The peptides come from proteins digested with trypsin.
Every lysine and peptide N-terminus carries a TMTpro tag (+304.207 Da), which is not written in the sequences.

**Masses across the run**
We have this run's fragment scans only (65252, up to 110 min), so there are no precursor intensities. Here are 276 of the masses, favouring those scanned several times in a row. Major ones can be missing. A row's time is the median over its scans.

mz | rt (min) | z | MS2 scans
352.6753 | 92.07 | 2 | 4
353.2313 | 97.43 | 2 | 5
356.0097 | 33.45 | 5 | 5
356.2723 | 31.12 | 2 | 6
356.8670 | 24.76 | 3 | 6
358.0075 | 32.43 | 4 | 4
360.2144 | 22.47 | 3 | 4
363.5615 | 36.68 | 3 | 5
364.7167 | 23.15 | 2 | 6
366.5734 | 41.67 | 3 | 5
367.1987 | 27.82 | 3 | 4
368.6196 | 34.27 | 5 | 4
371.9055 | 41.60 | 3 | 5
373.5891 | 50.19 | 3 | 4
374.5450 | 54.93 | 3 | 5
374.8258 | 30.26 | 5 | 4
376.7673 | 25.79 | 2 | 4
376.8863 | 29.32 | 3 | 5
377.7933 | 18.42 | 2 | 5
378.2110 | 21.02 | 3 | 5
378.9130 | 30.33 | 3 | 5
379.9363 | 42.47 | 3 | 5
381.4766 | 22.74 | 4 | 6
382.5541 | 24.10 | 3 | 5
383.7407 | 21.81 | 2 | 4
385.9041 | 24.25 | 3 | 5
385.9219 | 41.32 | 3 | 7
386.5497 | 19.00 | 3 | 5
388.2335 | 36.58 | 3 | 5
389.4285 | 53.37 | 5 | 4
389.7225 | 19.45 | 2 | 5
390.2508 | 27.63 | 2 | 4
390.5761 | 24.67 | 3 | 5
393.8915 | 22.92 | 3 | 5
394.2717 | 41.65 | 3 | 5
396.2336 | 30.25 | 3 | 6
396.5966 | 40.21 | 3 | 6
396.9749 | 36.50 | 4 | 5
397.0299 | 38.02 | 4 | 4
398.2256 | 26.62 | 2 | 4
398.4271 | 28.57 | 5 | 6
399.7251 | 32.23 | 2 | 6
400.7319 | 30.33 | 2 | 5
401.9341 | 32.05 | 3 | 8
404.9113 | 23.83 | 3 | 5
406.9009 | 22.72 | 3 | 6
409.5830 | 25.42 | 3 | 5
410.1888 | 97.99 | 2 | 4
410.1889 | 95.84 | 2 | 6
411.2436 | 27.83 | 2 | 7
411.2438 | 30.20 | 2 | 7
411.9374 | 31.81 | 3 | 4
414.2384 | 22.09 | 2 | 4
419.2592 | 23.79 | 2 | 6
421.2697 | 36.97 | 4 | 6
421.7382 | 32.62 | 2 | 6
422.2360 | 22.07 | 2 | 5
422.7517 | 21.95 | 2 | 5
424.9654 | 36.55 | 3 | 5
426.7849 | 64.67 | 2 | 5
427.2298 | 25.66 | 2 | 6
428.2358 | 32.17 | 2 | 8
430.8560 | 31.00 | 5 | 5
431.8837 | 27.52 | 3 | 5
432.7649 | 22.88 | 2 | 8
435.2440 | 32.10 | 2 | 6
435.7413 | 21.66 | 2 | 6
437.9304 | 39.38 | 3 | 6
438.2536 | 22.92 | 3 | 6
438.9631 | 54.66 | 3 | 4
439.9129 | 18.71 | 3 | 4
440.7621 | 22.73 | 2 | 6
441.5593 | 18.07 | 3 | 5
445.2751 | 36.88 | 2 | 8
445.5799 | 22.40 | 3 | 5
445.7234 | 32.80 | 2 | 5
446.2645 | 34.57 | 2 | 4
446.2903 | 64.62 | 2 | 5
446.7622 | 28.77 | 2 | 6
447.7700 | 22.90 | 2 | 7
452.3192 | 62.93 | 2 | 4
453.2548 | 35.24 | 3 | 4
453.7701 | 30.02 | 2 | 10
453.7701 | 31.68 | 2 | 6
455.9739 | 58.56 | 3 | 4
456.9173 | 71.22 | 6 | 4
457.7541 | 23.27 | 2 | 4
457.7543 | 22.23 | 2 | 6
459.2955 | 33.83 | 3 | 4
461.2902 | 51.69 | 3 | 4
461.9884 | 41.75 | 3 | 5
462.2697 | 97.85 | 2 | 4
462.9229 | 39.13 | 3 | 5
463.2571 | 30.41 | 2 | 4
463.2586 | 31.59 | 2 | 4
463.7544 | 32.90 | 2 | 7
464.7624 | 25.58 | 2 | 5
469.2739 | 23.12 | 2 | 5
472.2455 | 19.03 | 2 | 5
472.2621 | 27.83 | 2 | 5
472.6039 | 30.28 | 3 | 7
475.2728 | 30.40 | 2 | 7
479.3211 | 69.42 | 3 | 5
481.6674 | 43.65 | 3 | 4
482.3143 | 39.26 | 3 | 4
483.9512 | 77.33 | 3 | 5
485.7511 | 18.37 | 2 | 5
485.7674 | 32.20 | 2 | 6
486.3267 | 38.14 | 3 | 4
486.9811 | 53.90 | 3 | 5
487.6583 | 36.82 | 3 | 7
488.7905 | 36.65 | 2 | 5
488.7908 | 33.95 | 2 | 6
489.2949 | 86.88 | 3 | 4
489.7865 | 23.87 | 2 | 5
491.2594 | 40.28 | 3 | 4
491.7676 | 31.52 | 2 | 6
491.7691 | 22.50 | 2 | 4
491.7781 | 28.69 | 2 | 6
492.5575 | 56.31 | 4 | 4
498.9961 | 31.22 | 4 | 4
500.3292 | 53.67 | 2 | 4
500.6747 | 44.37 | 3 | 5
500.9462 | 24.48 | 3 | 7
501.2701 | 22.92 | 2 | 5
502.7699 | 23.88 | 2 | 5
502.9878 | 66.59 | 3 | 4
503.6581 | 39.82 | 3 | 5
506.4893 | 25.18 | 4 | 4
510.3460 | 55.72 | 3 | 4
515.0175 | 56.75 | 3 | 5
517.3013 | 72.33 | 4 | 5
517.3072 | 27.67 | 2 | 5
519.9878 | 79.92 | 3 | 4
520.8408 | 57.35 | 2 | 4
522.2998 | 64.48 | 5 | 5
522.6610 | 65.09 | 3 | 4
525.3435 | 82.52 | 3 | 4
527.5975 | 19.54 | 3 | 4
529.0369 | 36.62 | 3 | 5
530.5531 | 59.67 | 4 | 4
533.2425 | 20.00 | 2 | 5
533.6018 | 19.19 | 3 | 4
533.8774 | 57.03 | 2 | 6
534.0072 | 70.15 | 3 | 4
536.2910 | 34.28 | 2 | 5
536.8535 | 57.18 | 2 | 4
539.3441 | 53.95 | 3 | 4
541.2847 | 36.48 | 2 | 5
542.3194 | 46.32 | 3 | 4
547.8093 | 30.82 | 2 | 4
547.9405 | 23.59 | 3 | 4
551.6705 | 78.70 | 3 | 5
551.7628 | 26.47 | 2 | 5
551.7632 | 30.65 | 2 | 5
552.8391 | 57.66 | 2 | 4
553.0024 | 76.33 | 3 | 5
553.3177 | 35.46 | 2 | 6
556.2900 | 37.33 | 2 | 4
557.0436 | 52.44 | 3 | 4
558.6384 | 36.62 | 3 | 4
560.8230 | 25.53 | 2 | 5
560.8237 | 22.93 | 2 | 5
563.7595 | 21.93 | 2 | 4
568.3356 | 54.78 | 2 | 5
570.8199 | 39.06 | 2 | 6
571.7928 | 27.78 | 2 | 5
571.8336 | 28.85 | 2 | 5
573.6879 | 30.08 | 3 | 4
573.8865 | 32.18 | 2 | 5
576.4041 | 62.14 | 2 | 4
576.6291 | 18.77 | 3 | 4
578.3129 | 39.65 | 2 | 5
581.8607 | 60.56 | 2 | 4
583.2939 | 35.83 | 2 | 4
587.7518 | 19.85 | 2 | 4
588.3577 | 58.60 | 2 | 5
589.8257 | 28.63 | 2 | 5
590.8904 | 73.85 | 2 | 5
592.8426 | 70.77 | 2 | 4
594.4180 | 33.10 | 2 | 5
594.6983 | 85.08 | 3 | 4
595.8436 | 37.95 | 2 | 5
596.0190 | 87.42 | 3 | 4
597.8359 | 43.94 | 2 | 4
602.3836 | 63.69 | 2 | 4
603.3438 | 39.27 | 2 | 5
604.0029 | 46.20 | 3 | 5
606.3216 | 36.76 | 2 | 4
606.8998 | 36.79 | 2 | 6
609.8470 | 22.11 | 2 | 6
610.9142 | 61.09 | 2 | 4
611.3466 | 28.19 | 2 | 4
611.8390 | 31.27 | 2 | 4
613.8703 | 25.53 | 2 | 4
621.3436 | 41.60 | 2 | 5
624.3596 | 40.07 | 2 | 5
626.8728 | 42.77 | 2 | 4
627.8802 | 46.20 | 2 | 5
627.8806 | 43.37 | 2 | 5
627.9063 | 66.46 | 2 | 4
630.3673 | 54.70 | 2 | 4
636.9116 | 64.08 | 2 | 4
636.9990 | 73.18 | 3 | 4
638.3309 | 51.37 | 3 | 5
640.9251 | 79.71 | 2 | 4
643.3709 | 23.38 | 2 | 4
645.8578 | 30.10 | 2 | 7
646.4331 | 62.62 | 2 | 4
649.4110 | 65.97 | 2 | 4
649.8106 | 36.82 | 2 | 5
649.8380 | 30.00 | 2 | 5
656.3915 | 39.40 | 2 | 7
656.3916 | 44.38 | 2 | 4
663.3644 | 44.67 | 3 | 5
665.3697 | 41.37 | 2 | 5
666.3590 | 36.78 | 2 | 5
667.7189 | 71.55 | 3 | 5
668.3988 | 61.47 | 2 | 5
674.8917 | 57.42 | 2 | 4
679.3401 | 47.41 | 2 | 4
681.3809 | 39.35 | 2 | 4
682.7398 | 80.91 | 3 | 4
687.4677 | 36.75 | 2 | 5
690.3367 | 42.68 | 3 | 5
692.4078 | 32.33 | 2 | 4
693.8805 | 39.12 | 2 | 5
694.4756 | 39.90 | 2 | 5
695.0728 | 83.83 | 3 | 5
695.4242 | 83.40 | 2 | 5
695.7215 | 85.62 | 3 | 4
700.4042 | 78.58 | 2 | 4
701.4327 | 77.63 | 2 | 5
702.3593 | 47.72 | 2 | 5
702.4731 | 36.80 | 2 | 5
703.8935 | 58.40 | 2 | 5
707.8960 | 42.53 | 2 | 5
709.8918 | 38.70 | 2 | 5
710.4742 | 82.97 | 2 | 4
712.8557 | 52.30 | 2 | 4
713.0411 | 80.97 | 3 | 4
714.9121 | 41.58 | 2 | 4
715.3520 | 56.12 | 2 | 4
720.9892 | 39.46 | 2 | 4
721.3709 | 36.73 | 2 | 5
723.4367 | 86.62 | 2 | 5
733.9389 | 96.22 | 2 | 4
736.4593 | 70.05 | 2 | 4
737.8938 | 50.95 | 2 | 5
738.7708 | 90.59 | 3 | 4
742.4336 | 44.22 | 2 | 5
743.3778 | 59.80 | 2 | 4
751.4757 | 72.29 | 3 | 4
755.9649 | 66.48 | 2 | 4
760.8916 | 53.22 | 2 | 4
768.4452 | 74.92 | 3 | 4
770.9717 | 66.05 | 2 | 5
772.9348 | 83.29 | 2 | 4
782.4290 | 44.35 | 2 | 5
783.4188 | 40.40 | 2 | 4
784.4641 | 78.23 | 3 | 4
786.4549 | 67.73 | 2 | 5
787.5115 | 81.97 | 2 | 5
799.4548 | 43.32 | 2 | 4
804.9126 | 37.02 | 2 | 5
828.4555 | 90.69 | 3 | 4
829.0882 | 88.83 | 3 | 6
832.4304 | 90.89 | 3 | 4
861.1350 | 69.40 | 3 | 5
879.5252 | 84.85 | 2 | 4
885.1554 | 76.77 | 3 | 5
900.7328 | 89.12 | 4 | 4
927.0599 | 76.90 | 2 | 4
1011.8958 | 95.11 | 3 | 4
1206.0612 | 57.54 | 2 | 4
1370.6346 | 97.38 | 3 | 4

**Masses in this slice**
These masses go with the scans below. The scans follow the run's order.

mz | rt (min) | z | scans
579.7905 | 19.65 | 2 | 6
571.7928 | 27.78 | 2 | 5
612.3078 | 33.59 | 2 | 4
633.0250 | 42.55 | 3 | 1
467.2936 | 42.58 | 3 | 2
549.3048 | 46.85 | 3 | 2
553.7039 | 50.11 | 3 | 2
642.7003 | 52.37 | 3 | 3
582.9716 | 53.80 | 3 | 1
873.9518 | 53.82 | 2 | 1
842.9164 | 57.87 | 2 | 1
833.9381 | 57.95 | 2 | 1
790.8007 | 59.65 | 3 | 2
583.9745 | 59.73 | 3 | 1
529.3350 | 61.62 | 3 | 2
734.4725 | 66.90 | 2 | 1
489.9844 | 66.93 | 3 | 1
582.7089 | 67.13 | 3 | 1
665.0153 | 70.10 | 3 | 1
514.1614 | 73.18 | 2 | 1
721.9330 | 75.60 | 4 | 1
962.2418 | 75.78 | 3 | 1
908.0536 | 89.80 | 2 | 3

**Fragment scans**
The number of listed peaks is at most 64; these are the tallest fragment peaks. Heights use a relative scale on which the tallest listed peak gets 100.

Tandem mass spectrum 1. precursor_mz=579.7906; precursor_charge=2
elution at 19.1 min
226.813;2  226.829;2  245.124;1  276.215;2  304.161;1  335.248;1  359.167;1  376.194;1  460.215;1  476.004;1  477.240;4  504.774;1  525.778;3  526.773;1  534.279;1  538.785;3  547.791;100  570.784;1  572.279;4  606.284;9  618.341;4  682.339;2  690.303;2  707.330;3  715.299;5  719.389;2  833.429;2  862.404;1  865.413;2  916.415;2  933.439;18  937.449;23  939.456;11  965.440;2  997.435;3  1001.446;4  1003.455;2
Ion assignments: 376.194 is y3 +NSR; 477.240 is y4 +T; 606.284 is y5 +E; 707.330 is y6 +T; 682.339 is b3 +M[+15.9949]TE; 245.124 is y2-NH3; 359.167 is y3-NH3; 460.215 is y4-NH3; 690.303 is y6-NH3; 618.341 is b3-CH4SO; 719.389 is b4-CH4SO; 833.429 is b5-CH4SO; 547.791 is p-CH4SO(2+); 570.784 is p-H2O(2+)
Top hit: M[+15.9949]TETNSR (prob. 0.90)

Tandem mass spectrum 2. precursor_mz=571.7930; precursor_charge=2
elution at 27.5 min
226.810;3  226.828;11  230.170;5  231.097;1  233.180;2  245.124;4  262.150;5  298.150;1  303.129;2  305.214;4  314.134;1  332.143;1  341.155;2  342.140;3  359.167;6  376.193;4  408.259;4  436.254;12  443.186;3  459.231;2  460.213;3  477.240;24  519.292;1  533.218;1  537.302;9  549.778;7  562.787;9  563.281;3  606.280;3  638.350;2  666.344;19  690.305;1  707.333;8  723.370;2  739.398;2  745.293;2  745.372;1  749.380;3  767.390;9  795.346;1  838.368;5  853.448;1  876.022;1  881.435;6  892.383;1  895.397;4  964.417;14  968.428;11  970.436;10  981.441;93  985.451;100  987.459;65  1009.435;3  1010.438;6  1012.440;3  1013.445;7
Compared with scan 1, this peptide measures about 16.00 Da lighter. Shared peaks include that scan's y3, y4, y5 and y6. Moved by the same mass: scan 1's b3 to 666.344.
Ion assignments: 262.150 is y2 +SR; 376.193 is y3 +N; 477.240 is y4 +T; 606.280 is y5 +E; 707.333 is y6 +T; 436.254 is b1 +M; 537.302 is b2 +T; 666.344 is b3 +E; 767.390 is b4 +T; 881.435 is b5 +N; 245.124 is y2-NH3; 359.167 is y3-NH3; 459.231 is y4-H2O; 460.213 is y4-NH3; 690.305 is y6-NH3; 519.292 is b2-H2O; 749.380 is b4-H2O; 408.259 is a1; 638.350 is a3; 739.398 is a4; 562.787 is p-H2O(2+); 563.281 is p-NH3(2+); 303.129 is internal TNS; 314.134 is internal TET-H2O; 332.143 is internal TET; 305.214 is cleaved tag
Top hit: MTETNSR (prob. 0.99)

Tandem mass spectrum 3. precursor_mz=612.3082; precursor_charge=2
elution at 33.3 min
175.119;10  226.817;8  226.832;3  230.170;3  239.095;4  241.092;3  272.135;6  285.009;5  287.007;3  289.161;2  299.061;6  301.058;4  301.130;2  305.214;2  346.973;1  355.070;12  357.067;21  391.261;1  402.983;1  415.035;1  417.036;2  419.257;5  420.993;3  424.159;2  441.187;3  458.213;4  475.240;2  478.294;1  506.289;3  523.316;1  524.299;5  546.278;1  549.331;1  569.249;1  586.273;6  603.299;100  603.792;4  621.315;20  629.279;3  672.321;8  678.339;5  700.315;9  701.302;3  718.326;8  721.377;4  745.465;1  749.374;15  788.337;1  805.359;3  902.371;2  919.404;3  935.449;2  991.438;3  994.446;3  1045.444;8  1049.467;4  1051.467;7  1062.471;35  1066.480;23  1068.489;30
Ion assignments: 175.119 is y1 +R; 289.161 is y2 +N; 475.240 is y3 +W; 546.278 is y4 +A; 603.299 is y5 +G; 718.326 is y6 +N[+0.9840]; 805.359 is y7 +S; 419.257 is b1 +N; 506.289 is b2 +S; 621.315 is b3 +N[+0.9840]; 678.339 is b4 +G; 749.374 is b5 +A; 935.449 is b6 +W; 272.135 is y2-NH3; 458.213 is y3-NH3; 586.273 is y5-NH3; 701.302 is y6-NH3; 788.337 is y7-NH3; 391.261 is a1; 478.294 is a2; 721.377 is a5; 603.792 is p-NH3(2+); 301.130 is internal WN; 305.214 is cleaved tag
Top hit: NSN[+0.9840]GAWNR (prob. 0.99)

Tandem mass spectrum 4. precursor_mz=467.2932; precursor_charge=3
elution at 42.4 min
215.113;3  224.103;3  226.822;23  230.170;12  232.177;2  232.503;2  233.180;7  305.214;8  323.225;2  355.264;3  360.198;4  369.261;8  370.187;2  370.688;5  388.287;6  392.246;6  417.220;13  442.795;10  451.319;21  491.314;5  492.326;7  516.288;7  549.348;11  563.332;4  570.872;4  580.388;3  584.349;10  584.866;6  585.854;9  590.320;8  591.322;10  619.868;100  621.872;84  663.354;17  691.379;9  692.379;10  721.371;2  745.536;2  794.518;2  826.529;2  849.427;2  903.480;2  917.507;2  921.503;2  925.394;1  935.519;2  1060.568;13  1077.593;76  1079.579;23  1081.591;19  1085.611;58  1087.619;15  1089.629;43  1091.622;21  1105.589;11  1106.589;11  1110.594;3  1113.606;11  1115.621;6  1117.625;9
Ion assignments: 360.198 is y4; 417.220 is y5 +G; 516.288 is y6 +V; 663.354 is y7 +F; 369.261 is b1(2+) +K; 442.795 is b2(2+) +F; 492.326 is b3(2+) +V; 549.348 is b5(2+) +GG; 584.866 is b6(2+) +A; 215.113 is y2-NH3; 305.214 is cleaved tag
Top hit: KFVGGAGR (prob. 0.90)

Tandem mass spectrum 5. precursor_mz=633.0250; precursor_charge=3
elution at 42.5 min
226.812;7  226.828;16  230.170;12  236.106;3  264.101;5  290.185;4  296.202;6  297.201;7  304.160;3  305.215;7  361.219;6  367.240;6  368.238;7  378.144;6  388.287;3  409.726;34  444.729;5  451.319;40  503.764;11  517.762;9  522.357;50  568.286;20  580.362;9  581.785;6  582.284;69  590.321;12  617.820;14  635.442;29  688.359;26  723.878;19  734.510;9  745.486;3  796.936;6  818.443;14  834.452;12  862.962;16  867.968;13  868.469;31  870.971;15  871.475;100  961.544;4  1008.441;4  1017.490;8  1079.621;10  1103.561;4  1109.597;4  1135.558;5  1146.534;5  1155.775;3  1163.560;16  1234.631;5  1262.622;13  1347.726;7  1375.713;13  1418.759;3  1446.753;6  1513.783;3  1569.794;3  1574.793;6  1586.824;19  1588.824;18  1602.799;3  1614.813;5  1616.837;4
Ion assignments: 451.319 is y1 +K; 522.357 is y2 +A; 635.442 is y3 +I; 734.510 is y4 +V; 1079.621 is y7 +SEE; 818.443 is b5; 409.726 is b5(2+); 517.762 is b7(2+) +SE; 1163.560 is b8 +E; 582.284 is b8(2+); 1262.622 is b9 +V; 1375.713 is b10 +I; 688.359 is b10(2+); 1446.753 is b11 +A; 723.878 is b11(2+); 444.729 is b6-NH3(2+); 1017.490 is b7-NH3; 1146.534 is b8-NH3; 1135.558 is a8; 1234.631 is a9; 1347.726 is a10; 1418.759 is a11; 305.215 is cleaved tag
Top hit: GRGQDSEEVIAK (prob. 0.99)

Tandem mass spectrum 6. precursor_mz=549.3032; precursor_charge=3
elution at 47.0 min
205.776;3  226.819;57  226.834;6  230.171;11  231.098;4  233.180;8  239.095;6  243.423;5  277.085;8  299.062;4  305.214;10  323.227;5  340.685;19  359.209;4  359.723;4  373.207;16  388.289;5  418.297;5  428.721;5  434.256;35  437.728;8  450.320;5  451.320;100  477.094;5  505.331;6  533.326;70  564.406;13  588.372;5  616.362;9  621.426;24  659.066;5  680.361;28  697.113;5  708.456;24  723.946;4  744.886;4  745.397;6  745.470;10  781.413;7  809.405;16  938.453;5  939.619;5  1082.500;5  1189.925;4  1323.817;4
Ion assignments: 451.320 is y1 +K; 564.406 is y2 +I; 621.426 is y3 +G; 708.456 is y4 +S; 434.256 is b1 +E; 533.326 is b2 +V; 680.361 is b3 +M[+15.9949]; 809.405 is b4 +E; 938.453 is b5 +E; 1082.500 is b7 +SG; 616.362 is b3-CH4SO; 505.331 is a2; 781.413 is a4; 277.085 is internal M[+15.9949]E; 305.214 is cleaved tag
Top hit: EVM[+15.9949]EESGIK (prob. 0.99)

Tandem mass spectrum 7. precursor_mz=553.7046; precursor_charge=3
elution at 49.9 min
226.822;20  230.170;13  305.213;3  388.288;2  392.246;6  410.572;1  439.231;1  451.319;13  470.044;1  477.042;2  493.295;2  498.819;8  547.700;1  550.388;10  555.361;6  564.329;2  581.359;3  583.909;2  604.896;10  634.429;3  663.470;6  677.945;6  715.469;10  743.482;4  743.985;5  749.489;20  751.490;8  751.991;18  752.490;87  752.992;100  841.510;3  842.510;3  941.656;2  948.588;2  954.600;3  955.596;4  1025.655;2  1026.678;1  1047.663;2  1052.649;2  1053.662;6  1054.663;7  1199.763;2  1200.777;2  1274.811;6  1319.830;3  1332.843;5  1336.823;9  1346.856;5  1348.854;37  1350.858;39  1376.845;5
Ion assignments: 451.319 is y1 +K; 550.388 is y2 +V; 663.470 is y3 +L; 583.909 is y5(2+) +AK; 634.429 is y6(2+) +T; 392.246 is b1 +S; 493.295 is b2 +T; 564.329 is b3 +A; 498.819 is b4(2+) +K; 555.361 is b5(2+) +L; 604.896 is b6(2+) +V; 547.700 is p-H2O(3+); 305.213 is cleaved tag
Top hit: STAKLVK (prob. 0.90)

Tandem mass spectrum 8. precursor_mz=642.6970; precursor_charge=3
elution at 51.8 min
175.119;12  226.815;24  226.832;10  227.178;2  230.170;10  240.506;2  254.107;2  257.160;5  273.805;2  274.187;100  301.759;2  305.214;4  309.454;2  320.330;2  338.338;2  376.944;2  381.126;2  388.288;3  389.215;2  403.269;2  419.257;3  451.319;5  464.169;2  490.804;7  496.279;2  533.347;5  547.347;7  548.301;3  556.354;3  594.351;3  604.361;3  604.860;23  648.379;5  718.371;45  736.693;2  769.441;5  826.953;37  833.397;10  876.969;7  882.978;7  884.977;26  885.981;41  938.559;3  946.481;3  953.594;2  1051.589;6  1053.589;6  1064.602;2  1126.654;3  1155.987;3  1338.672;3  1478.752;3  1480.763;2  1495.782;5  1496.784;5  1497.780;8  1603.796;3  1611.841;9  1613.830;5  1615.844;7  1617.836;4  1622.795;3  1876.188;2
Ion assignments: 175.119 is y1 +R; 274.187 is y2 +V; 389.215 is y3 +D; 718.371 is y6 +SLE; 833.397 is y7 +N[+0.9840]; 946.481 is y8 +L; 419.257 is b1 +N; 548.301 is b2 +E; 490.804 is b3(2+) +K; 547.347 is b4(2+) +L; 604.860 is b5(2+) +N[+0.9840]; 648.379 is b6(2+) +S; 769.441 is b8(2+) +LE; 826.953 is b9(2+) +D; 257.160 is y2-NH3; 305.214 is cleaved tag
Top hit: NEKLN[+0.9840]SLEDVR (prob. 0.99)

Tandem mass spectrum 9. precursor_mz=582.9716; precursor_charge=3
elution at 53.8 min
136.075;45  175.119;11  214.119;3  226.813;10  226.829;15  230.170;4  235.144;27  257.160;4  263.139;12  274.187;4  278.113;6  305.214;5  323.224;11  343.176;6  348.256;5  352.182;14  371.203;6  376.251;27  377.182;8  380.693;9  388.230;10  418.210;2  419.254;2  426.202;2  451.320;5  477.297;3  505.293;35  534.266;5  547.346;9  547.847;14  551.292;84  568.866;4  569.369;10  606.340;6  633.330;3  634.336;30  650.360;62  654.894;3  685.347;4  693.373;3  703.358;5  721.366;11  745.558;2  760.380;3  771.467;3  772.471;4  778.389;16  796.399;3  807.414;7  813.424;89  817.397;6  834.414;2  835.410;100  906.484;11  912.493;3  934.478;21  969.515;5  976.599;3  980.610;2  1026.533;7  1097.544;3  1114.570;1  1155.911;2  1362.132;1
Ion assignments: 175.119 is y1 +R; 274.187 is y2 +V; 388.230 is y3 +N; 551.292 is y4 +Y; 650.360 is y5 +V; 813.424 is y6 +Y; 912.493 is y7 +V; 969.515 is y8 +G; 1026.533 is y9 +G; 376.251 is b1 +A; 505.293 is b2 +E; 634.336 is b3 +E; 721.366 is b4 +S; 778.389 is b5 +G; 835.410 is b6 +G; 934.478 is b7 +V; 1097.544 is b8 +Y; 257.160 is y2-NH3; 371.203 is y3-NH3; 534.266 is y4-NH3; 633.330 is y5-NH3; 796.399 is y6-NH3; 703.358 is b4-H2O; 760.380 is b5-H2O; 817.397 is b6-H2O; 348.256 is a1; 477.297 is a2; 606.340 is a3; 693.373 is a4; 807.414 is a6; 906.484 is a7; 214.119 is internal NV; 235.144 is internal VY-CO; 263.139 is internal VY; 278.113 is internal YN; 377.182 is internal VYN; 426.202 is internal YVY; 136.075 is Imm-Y; 305.214 is cleaved tag
Top hit: AEESGGVYVYNVR (prob. 0.99)

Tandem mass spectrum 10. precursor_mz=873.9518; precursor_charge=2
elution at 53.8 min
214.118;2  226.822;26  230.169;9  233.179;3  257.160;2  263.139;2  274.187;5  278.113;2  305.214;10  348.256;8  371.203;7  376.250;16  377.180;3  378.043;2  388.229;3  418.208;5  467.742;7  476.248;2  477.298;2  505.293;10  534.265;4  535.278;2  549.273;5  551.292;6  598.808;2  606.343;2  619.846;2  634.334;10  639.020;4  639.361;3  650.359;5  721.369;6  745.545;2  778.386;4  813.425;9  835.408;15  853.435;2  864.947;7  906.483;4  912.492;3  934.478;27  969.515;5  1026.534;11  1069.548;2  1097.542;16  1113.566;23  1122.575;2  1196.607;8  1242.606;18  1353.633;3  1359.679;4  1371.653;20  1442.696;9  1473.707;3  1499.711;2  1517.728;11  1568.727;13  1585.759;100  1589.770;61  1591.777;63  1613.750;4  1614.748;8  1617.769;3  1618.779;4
The same neutral mass as scan 9, at another charge and at about the same time. Recurring here: that scan's y2, y3, y4, y5, y6, y7, y8 and y9.
Ion assignments: 274.187 is y2 +VR; 388.229 is y3 +N; 551.292 is y4 +Y; 650.359 is y5 +V; 813.425 is y6 +Y; 912.492 is y7 +V; 969.515 is y8 +G; 1026.534 is y9 +G; 1113.566 is y10 +S; 1242.606 is y11 +E; 1371.653 is y12 +E; 376.250 is b1 +A; 505.293 is b2 +E; 634.334 is b3 +E; 721.369 is b4 +S; 778.386 is b5 +G; 835.408 is b6 +G; 934.478 is b7 +V; 1097.542 is b8 +Y; 1196.607 is b9 +V; 1359.679 is b10 +Y; 1473.707 is b11 +N; 257.160 is y2-NH3; 371.203 is y3-NH3; 534.265 is y4-NH3; 1353.633 is y12-H2O; 348.256 is a1; 477.298 is a2; 606.343 is a3; 906.483 is a7; 1069.548 is a8; 864.947 is p-H2O(2+); 214.118 is internal NV; 263.139 is internal VY; 278.113 is internal YN; 377.180 is internal VYN; 476.248 is internal VYNV; 305.214 is cleaved tag
Top hit: AEESGGVYVYNVR (prob. 0.99)

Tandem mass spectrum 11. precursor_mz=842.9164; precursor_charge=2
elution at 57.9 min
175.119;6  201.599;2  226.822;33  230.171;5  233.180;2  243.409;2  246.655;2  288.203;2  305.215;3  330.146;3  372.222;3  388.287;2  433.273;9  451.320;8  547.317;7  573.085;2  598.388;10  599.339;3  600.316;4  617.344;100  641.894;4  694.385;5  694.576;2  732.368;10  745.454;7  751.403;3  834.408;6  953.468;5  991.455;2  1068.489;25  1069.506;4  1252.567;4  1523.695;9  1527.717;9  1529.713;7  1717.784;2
Ion assignments: 175.119 is y1 +R; 288.203 is y2 +I; 617.344 is y5 +PMT; 732.368 is y6 +D; 991.455 is y9 +GSD; 1252.567 is y11 +NF; 433.273 is b1 +Q; 547.317 is b2 +N; 694.385 is b3 +F; 751.403 is b4 +G; 953.468 is b6 +SD; 1068.489 is b7 +D; 372.222 is y3-NH3; 599.339 is y5-H2O; 600.316 is y5-NH3; 834.408 is p-NH3(2+); 330.146 is internal PMT; 305.215 is cleaved tag
Top hit: QNFGSDDPMTIR (prob. 0.99)

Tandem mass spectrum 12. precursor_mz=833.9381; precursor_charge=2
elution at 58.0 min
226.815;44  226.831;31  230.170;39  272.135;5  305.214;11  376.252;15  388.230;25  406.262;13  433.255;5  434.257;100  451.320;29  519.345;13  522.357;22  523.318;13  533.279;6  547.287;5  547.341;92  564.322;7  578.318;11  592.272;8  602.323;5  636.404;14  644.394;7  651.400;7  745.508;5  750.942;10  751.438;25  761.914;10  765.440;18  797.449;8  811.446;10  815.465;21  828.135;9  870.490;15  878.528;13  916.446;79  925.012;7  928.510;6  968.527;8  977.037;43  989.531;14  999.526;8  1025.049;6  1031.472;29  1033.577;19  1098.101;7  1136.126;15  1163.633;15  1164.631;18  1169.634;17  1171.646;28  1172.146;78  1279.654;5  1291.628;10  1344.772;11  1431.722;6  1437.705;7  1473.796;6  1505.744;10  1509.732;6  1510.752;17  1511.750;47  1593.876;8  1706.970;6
Ion assignments: 388.230 is y3 +VNR; 602.323 is y5 +VD; 916.446 is y8 +GQE; 1031.472 is y9 +N[+0.9840]; 1291.628 is y11 +FI; 376.252 is b1 +A; 523.318 is b2 +F; 636.404 is b3 +I; 751.438 is b4 +N[+0.9840]; 1164.631 is b8; 1279.654 is b9 +D; 272.135 is y2-NH3; 305.214 is cleaved tag
Top hit: AFIN[+0.9840]GQEVDVNR (prob. 0.99)

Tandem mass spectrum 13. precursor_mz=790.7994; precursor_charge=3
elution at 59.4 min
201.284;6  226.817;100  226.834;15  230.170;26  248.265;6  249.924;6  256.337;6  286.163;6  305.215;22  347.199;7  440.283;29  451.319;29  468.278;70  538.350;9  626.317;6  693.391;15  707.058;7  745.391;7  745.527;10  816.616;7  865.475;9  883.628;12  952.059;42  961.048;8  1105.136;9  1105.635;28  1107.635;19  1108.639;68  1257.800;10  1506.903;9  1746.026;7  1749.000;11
Ion assignments: 451.319 is y1 +K; 883.628 is y2 +K; 1257.800 is y6; 952.059 is y12(2+); 468.278 is b1 +Y; 693.391 is b3 +PQ; 865.475 is b5 +AT; 440.283 is a1; 305.215 is cleaved tag
Top hit: YPQATFTSTSVKK (prob. 0.99)

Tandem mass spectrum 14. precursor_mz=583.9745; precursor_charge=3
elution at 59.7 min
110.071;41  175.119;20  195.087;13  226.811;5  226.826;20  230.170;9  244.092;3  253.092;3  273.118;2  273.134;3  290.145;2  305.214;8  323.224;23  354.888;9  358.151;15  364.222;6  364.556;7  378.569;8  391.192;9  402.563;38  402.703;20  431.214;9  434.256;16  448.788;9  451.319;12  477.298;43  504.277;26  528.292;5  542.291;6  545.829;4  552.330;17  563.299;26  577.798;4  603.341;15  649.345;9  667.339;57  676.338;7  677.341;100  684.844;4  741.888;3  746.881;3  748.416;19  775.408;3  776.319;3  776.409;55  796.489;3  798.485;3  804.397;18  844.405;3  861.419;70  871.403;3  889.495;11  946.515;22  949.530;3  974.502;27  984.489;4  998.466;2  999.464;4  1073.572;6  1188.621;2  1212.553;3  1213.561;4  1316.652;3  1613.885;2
Ion assignments: 175.119 is y1 +R; 290.145 is y2 +D; 391.192 is y3 +T; 504.277 is y4 +I; 667.339 is y5 +Y; 804.397 is y6 +H; 402.703 is y6(2+); 861.419 is y7 +G; 431.214 is y7(2+); 974.502 is y8 +I; 1073.572 is y9 +V; 1316.652 is y11 +EN; 434.256 is b1 +E; 563.299 is b2 +E; 677.341 is b3 +N; 776.409 is b4 +V; 889.495 is b5 +I; 946.515 is b6 +G; 542.291 is b7(2+) +H; 273.118 is y2-NH3; 649.345 is a3; 748.416 is a4; 195.087 is internal GH; 244.092 is internal EN; 358.151 is internal GHY; 110.071 is Imm-H; 305.214 is cleaved tag
Top hit: EENVIGHYITDR (prob. 0.99)

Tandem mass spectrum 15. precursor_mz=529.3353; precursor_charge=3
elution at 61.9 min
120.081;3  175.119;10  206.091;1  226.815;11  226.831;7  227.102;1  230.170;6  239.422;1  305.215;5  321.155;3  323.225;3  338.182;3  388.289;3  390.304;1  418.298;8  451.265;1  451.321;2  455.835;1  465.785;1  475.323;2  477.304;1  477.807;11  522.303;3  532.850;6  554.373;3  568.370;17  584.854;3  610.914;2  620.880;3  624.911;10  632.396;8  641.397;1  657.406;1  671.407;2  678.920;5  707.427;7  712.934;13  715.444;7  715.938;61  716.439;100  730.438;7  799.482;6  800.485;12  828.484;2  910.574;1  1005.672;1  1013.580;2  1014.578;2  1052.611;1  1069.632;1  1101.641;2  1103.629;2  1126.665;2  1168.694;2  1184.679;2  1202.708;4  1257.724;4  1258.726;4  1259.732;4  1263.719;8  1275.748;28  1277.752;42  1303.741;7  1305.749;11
Ion assignments: 175.119 is y1 +R; 338.182 is y2 +Y; 451.265 is y3 +L; 522.303 is y4 +A; 477.807 is y5(2+) +K; 1069.632 is y6 +D; 1168.694 is y7 +V; 584.854 is y7(2+); 418.298 is b1 +L; 632.396 is b3 +VD; 532.850 is b4(2+) +K; 568.370 is b5(2+) +A; 624.911 is b6(2+) +L; 321.155 is y2-NH3; 1052.611 is y6-NH3; 390.304 is a1; 305.215 is cleaved tag
Top hit: LVDKALYR (prob. 0.99)

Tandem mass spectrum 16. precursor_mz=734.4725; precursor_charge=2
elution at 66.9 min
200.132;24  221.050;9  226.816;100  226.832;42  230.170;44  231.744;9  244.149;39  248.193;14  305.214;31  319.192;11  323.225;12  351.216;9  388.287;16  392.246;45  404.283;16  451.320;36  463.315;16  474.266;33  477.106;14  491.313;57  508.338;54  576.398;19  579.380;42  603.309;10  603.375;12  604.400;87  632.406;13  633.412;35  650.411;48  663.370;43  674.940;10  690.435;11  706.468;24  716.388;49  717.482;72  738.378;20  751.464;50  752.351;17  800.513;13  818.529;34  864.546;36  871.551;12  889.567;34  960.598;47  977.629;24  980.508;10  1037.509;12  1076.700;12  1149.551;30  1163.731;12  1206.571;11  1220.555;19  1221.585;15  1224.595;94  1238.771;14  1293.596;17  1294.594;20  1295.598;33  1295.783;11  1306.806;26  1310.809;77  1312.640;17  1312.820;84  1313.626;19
Ion assignments: 451.320 is y1 +K; 508.338 is y2 +G; 579.380 is y3 +A; 650.411 is y4 +A; 751.464 is y5 +T; 864.546 is y6 +L; 977.629 is y7 +L; 1076.700 is y8 +V; 392.246 is b1 +S; 491.313 is b2 +V; 604.400 is b3 +L; 717.482 is b4 +L; 818.529 is b5 +T; 889.567 is b6 +A; 960.598 is b7 +A; 632.406 is y4-H2O; 800.513 is b5-H2O; 871.551 is b6-H2O; 463.315 is a2; 576.398 is a3; 305.214 is cleaved tag
Top hit: SVLLTAAGK (prob. 0.99)

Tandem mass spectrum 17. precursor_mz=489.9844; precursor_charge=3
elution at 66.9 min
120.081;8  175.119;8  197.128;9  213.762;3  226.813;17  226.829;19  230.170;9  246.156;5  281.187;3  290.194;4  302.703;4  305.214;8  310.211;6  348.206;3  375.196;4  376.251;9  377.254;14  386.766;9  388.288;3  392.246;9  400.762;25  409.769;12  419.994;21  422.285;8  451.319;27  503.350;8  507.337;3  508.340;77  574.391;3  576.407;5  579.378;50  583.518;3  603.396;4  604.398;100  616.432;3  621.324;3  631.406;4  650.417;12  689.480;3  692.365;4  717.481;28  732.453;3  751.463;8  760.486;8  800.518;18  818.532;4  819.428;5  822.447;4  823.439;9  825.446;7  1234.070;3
The same neutral mass as scan 16, at another charge and at about the same time. Recurring here: scan 16's b3, b4, b5, y1, y2, y3, y4 and y5.
Ion assignments: 451.319 is y1 +K; 508.340 is y2 +G; 579.378 is y3 +A; 290.194 is y3(2+); 650.417 is y4 +A; 751.463 is y5 +T; 392.246 is b1 +S; 604.398 is b3 +VL; 717.481 is b4 +L; 818.532 is b5 +T; 800.518 is b5-H2O; 576.407 is a3; 305.214 is cleaved tag
Top hit: SVLLTAAGK (prob. 0.99)

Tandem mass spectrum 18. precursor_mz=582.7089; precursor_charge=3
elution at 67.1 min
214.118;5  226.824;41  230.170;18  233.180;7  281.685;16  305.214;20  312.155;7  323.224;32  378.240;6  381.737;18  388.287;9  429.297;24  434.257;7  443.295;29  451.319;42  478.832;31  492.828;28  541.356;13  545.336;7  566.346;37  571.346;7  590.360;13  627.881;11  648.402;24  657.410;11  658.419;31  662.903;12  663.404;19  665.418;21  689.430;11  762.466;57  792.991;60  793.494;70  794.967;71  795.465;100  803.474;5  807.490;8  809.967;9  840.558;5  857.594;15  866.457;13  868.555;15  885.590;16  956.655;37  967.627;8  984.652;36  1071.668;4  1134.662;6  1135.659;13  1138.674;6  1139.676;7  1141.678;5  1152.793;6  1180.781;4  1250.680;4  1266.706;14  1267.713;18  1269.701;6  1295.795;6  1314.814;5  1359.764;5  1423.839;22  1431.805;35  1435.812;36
Ion assignments: 451.319 is y1 +K; 566.346 is y2 +D; 665.418 is y3 +V; 762.466 is y4 +P; 381.737 is y4(2+); 1071.668 is y7 +PLV; 281.685 is b2(2+) +TR; 885.590 is b5 +LPL; 443.295 is b5(2+); 984.652 is b6 +V; 492.828 is b6(2+); 541.356 is b7(2+) +P; 1180.781 is b8 +V; 1295.795 is b9 +D; 648.402 is b9(2+); 545.336 is b2-NH3; 658.419 is b3-NH3; 378.240 is b4-NH3(2+); 868.555 is b5-NH3; 967.627 is b6-NH3; 857.594 is a5; 956.655 is a6; 312.155 is internal PVD; 305.214 is cleaved tag
Top hit: TRLPLVPVDK (prob. 0.99)

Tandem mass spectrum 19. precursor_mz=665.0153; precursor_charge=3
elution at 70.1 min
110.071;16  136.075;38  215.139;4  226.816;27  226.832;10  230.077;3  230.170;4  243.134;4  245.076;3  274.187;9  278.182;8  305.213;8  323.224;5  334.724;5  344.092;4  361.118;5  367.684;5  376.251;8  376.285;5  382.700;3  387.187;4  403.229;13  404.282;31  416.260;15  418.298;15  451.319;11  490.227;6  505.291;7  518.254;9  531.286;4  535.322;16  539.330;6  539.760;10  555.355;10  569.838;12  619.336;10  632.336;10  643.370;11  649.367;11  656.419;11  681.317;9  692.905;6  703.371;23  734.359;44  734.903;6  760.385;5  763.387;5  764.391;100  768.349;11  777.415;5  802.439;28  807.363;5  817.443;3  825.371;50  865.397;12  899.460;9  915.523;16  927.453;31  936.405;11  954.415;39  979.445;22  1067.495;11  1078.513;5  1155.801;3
Ion assignments: 416.260 is y4; 531.286 is y5 +D; 632.336 is y6 +T; 703.371 is y7 +A; 802.439 is y8 +V; 915.523 is y9 +L; 376.251 is b1 +A; 505.291 is b2 +E; 619.336 is b3 +N; 734.359 is b4 +D; 865.397 is b5 +M; 979.445 is b6 +N; 1078.513 is b7 +V; 361.118 is internal NDM; 387.187 is internal VATD; 305.213 is cleaved tag
Top hit: AENDMNVLVATDVAAR (prob. 0.99)
Probable co-eluting peptide: VMNDYLEGSYDEVR [z=3] - 274.187 is y2; 403.229 is y3; 518.254 is y4; 535.322 is b2; 649.367 is b3; 681.317 is y5; 764.391 is b4; 768.349 is y6; 825.371 is y7; 927.453 is b5; 954.415 is y8; 1067.495 is y9

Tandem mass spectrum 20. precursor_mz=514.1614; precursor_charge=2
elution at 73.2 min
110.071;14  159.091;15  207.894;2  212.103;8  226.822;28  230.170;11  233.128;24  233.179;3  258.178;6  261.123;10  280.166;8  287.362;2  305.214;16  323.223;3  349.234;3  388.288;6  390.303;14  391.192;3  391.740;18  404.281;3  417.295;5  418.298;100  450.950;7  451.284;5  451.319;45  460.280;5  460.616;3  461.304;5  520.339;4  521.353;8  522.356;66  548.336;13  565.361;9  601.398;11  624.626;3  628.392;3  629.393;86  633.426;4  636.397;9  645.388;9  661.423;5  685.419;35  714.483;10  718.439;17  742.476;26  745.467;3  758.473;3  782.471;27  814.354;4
Ion assignments: no ion series assigned
Top hit: not identified

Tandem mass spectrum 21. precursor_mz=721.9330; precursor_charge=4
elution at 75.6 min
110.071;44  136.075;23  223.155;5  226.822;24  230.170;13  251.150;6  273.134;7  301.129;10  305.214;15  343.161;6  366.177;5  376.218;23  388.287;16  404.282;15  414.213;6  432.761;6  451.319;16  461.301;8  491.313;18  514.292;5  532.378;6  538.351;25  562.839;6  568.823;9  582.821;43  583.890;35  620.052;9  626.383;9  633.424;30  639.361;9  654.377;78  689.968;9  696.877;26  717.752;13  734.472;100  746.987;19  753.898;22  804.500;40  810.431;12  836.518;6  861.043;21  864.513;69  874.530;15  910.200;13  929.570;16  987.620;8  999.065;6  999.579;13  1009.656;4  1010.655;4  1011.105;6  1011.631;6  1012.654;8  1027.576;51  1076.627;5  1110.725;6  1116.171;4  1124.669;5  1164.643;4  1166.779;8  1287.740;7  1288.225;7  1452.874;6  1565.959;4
Ion assignments: 451.319 is y1 +K; 538.351 is y2 +S; 734.472 is y4 +PV; 1166.779 is y5 +K; 583.890 is y5(2+); 633.424 is y6(2+) +V; 689.968 is y7(2+) +I; 746.987 is y8(2+) +N; 804.500 is y9(2+) +D; 861.043 is y10(2+) +I; 929.570 is y11(2+) +H; 620.052 is y11(3+); 1011.105 is y12(2+) +Y; 1116.171 is y14(2+) +PI; 404.282 is b1 +V; 491.313 is b2 +S; 654.377 is b3 +Y; 864.513 is b5 +PI; 1027.576 is b6 +Y; 1164.643 is b7 +H; 582.821 is b7(2+); 639.361 is b8(2+) +I; 696.877 is b9(2+) +D; 753.898 is b10(2+) +N; 717.752 is b13(3+) +IVK; 626.383 is a3; 836.518 is a5; 999.579 is a6; 223.155 is internal HI-CO; 251.150 is internal HI; 273.134 is internal YH-CO; 301.129 is internal YH; 343.161 is internal IDN; 366.177 is internal HID; 414.213 is internal IYH; 532.378 is internal VK; 110.071 is Imm-H; 136.075 is Imm-Y; 305.214 is cleaved tag
Top hit: VSYPIYHIDNIVKPVSK (prob. 0.99)

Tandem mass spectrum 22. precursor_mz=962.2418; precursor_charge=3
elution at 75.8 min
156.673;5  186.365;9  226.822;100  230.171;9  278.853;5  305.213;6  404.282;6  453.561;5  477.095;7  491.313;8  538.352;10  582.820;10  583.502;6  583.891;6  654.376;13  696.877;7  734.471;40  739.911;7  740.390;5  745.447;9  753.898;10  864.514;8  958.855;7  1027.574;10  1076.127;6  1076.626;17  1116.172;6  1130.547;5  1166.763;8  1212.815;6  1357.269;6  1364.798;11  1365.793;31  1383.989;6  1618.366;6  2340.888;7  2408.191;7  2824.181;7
Same neutral mass as scan 21, at another charge and at about the same time. Recurring here: that scan's b7(2+), b9(2+), b10(2+), y2, y4, y5, y5(2+) and y14(2+).
Ion assignments: 538.352 is y2 +SK; 734.471 is y4 +PV; 1166.763 is y5 +K; 583.891 is y5(2+); 1116.172 is y14(2+); 404.282 is b1 +V; 491.313 is b2 +S; 654.376 is b3 +Y; 864.514 is b5 +PI; 1027.574 is b6 +Y; 582.820 is b7(2+) +H; 696.877 is b9(2+) +ID; 753.898 is b10(2+) +N; 1076.127 is b13(2+) +IVK; 305.213 is cleaved tag
Top hit: VSYPIYHIDNIVKPVSK (prob. 0.99)

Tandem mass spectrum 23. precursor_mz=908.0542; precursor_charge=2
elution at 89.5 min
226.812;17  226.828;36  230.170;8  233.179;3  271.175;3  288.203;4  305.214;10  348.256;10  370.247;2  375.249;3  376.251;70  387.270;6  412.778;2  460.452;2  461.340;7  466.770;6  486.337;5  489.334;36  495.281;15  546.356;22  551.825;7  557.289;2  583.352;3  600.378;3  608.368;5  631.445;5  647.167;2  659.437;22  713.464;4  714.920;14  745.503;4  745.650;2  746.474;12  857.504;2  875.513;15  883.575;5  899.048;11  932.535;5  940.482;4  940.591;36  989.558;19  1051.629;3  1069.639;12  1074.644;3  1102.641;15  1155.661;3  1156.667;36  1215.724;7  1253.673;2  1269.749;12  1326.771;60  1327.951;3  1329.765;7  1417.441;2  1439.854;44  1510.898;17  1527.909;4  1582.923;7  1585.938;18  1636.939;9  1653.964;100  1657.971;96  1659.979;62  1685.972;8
Ion assignments: 288.203 is y2 +LR; 387.270 is y3 +V; 486.337 is y4 +V; 600.378 is y5 +N; 713.464 is y6 +L; 883.575 is y8 +GL; 940.591 is y9 +G; 1069.639 is y10 +E; 1156.667 is y11 +S; 1269.749 is y12 +L; 1326.771 is y13 +G; 1439.854 is y14 +I; 376.251 is b1 +A; 489.334 is b2 +I; 546.356 is b3 +G; 659.437 is b4 +L; 746.474 is b5 +S; 875.513 is b6 +E; 932.535 is b7 +G; 989.558 is b8 +G; 1102.641 is b9 +L; 1215.724 is b10 +L; 1329.765 is b11 +N; 1527.909 is b13 +VV; 271.175 is y2-NH3; 370.247 is y3-NH3; 583.352 is y5-NH3; 1051.629 is y10-H2O; 857.504 is b6-H2O; 348.256 is a1; 461.340 is a2; 631.445 is a4; 1074.644 is a9; 899.048 is p-H2O(2+); 305.214 is cleaved tag
Top hit: AIGLSEGGLLNVVLR (prob. 0.99)

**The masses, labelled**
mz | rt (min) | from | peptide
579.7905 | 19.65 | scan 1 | M[+15.9949]TETNSR
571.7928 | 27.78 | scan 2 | MTETNSR
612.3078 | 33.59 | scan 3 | NSN[+0.9840]GAWNR
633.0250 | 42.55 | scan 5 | GRGQDSEEVIAK
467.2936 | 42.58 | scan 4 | KFVGGAGR
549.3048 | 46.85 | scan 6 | EVM[+15.9949]EESGIK
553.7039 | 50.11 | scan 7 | STAKLVK
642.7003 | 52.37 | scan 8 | NEKLN[+0.9840]SLEDVR
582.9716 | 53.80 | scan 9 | AEESGGVYVYNVR
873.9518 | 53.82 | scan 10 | AEESGGVYVYNVR
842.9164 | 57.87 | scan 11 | QNFGSDDPMTIR
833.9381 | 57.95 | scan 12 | AFIN[+0.9840]GQEVDVNR
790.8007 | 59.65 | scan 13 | YPQATFTSTSVKK
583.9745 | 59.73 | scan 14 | EENVIGHYITDR
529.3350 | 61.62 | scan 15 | LVDKALYR
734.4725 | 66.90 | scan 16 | SVLLTAAGK
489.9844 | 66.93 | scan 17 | SVLLTAAGK
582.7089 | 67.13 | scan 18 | TRLPLVPVDK
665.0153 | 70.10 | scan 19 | AENDMNVLVATDVAAR
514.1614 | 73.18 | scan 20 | unassigned
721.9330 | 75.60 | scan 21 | VSYPIYHIDNIVKPVSK
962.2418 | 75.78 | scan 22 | VSYPIYHIDNIVKPVSK
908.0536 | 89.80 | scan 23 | AIGLSEGGLLNVVLR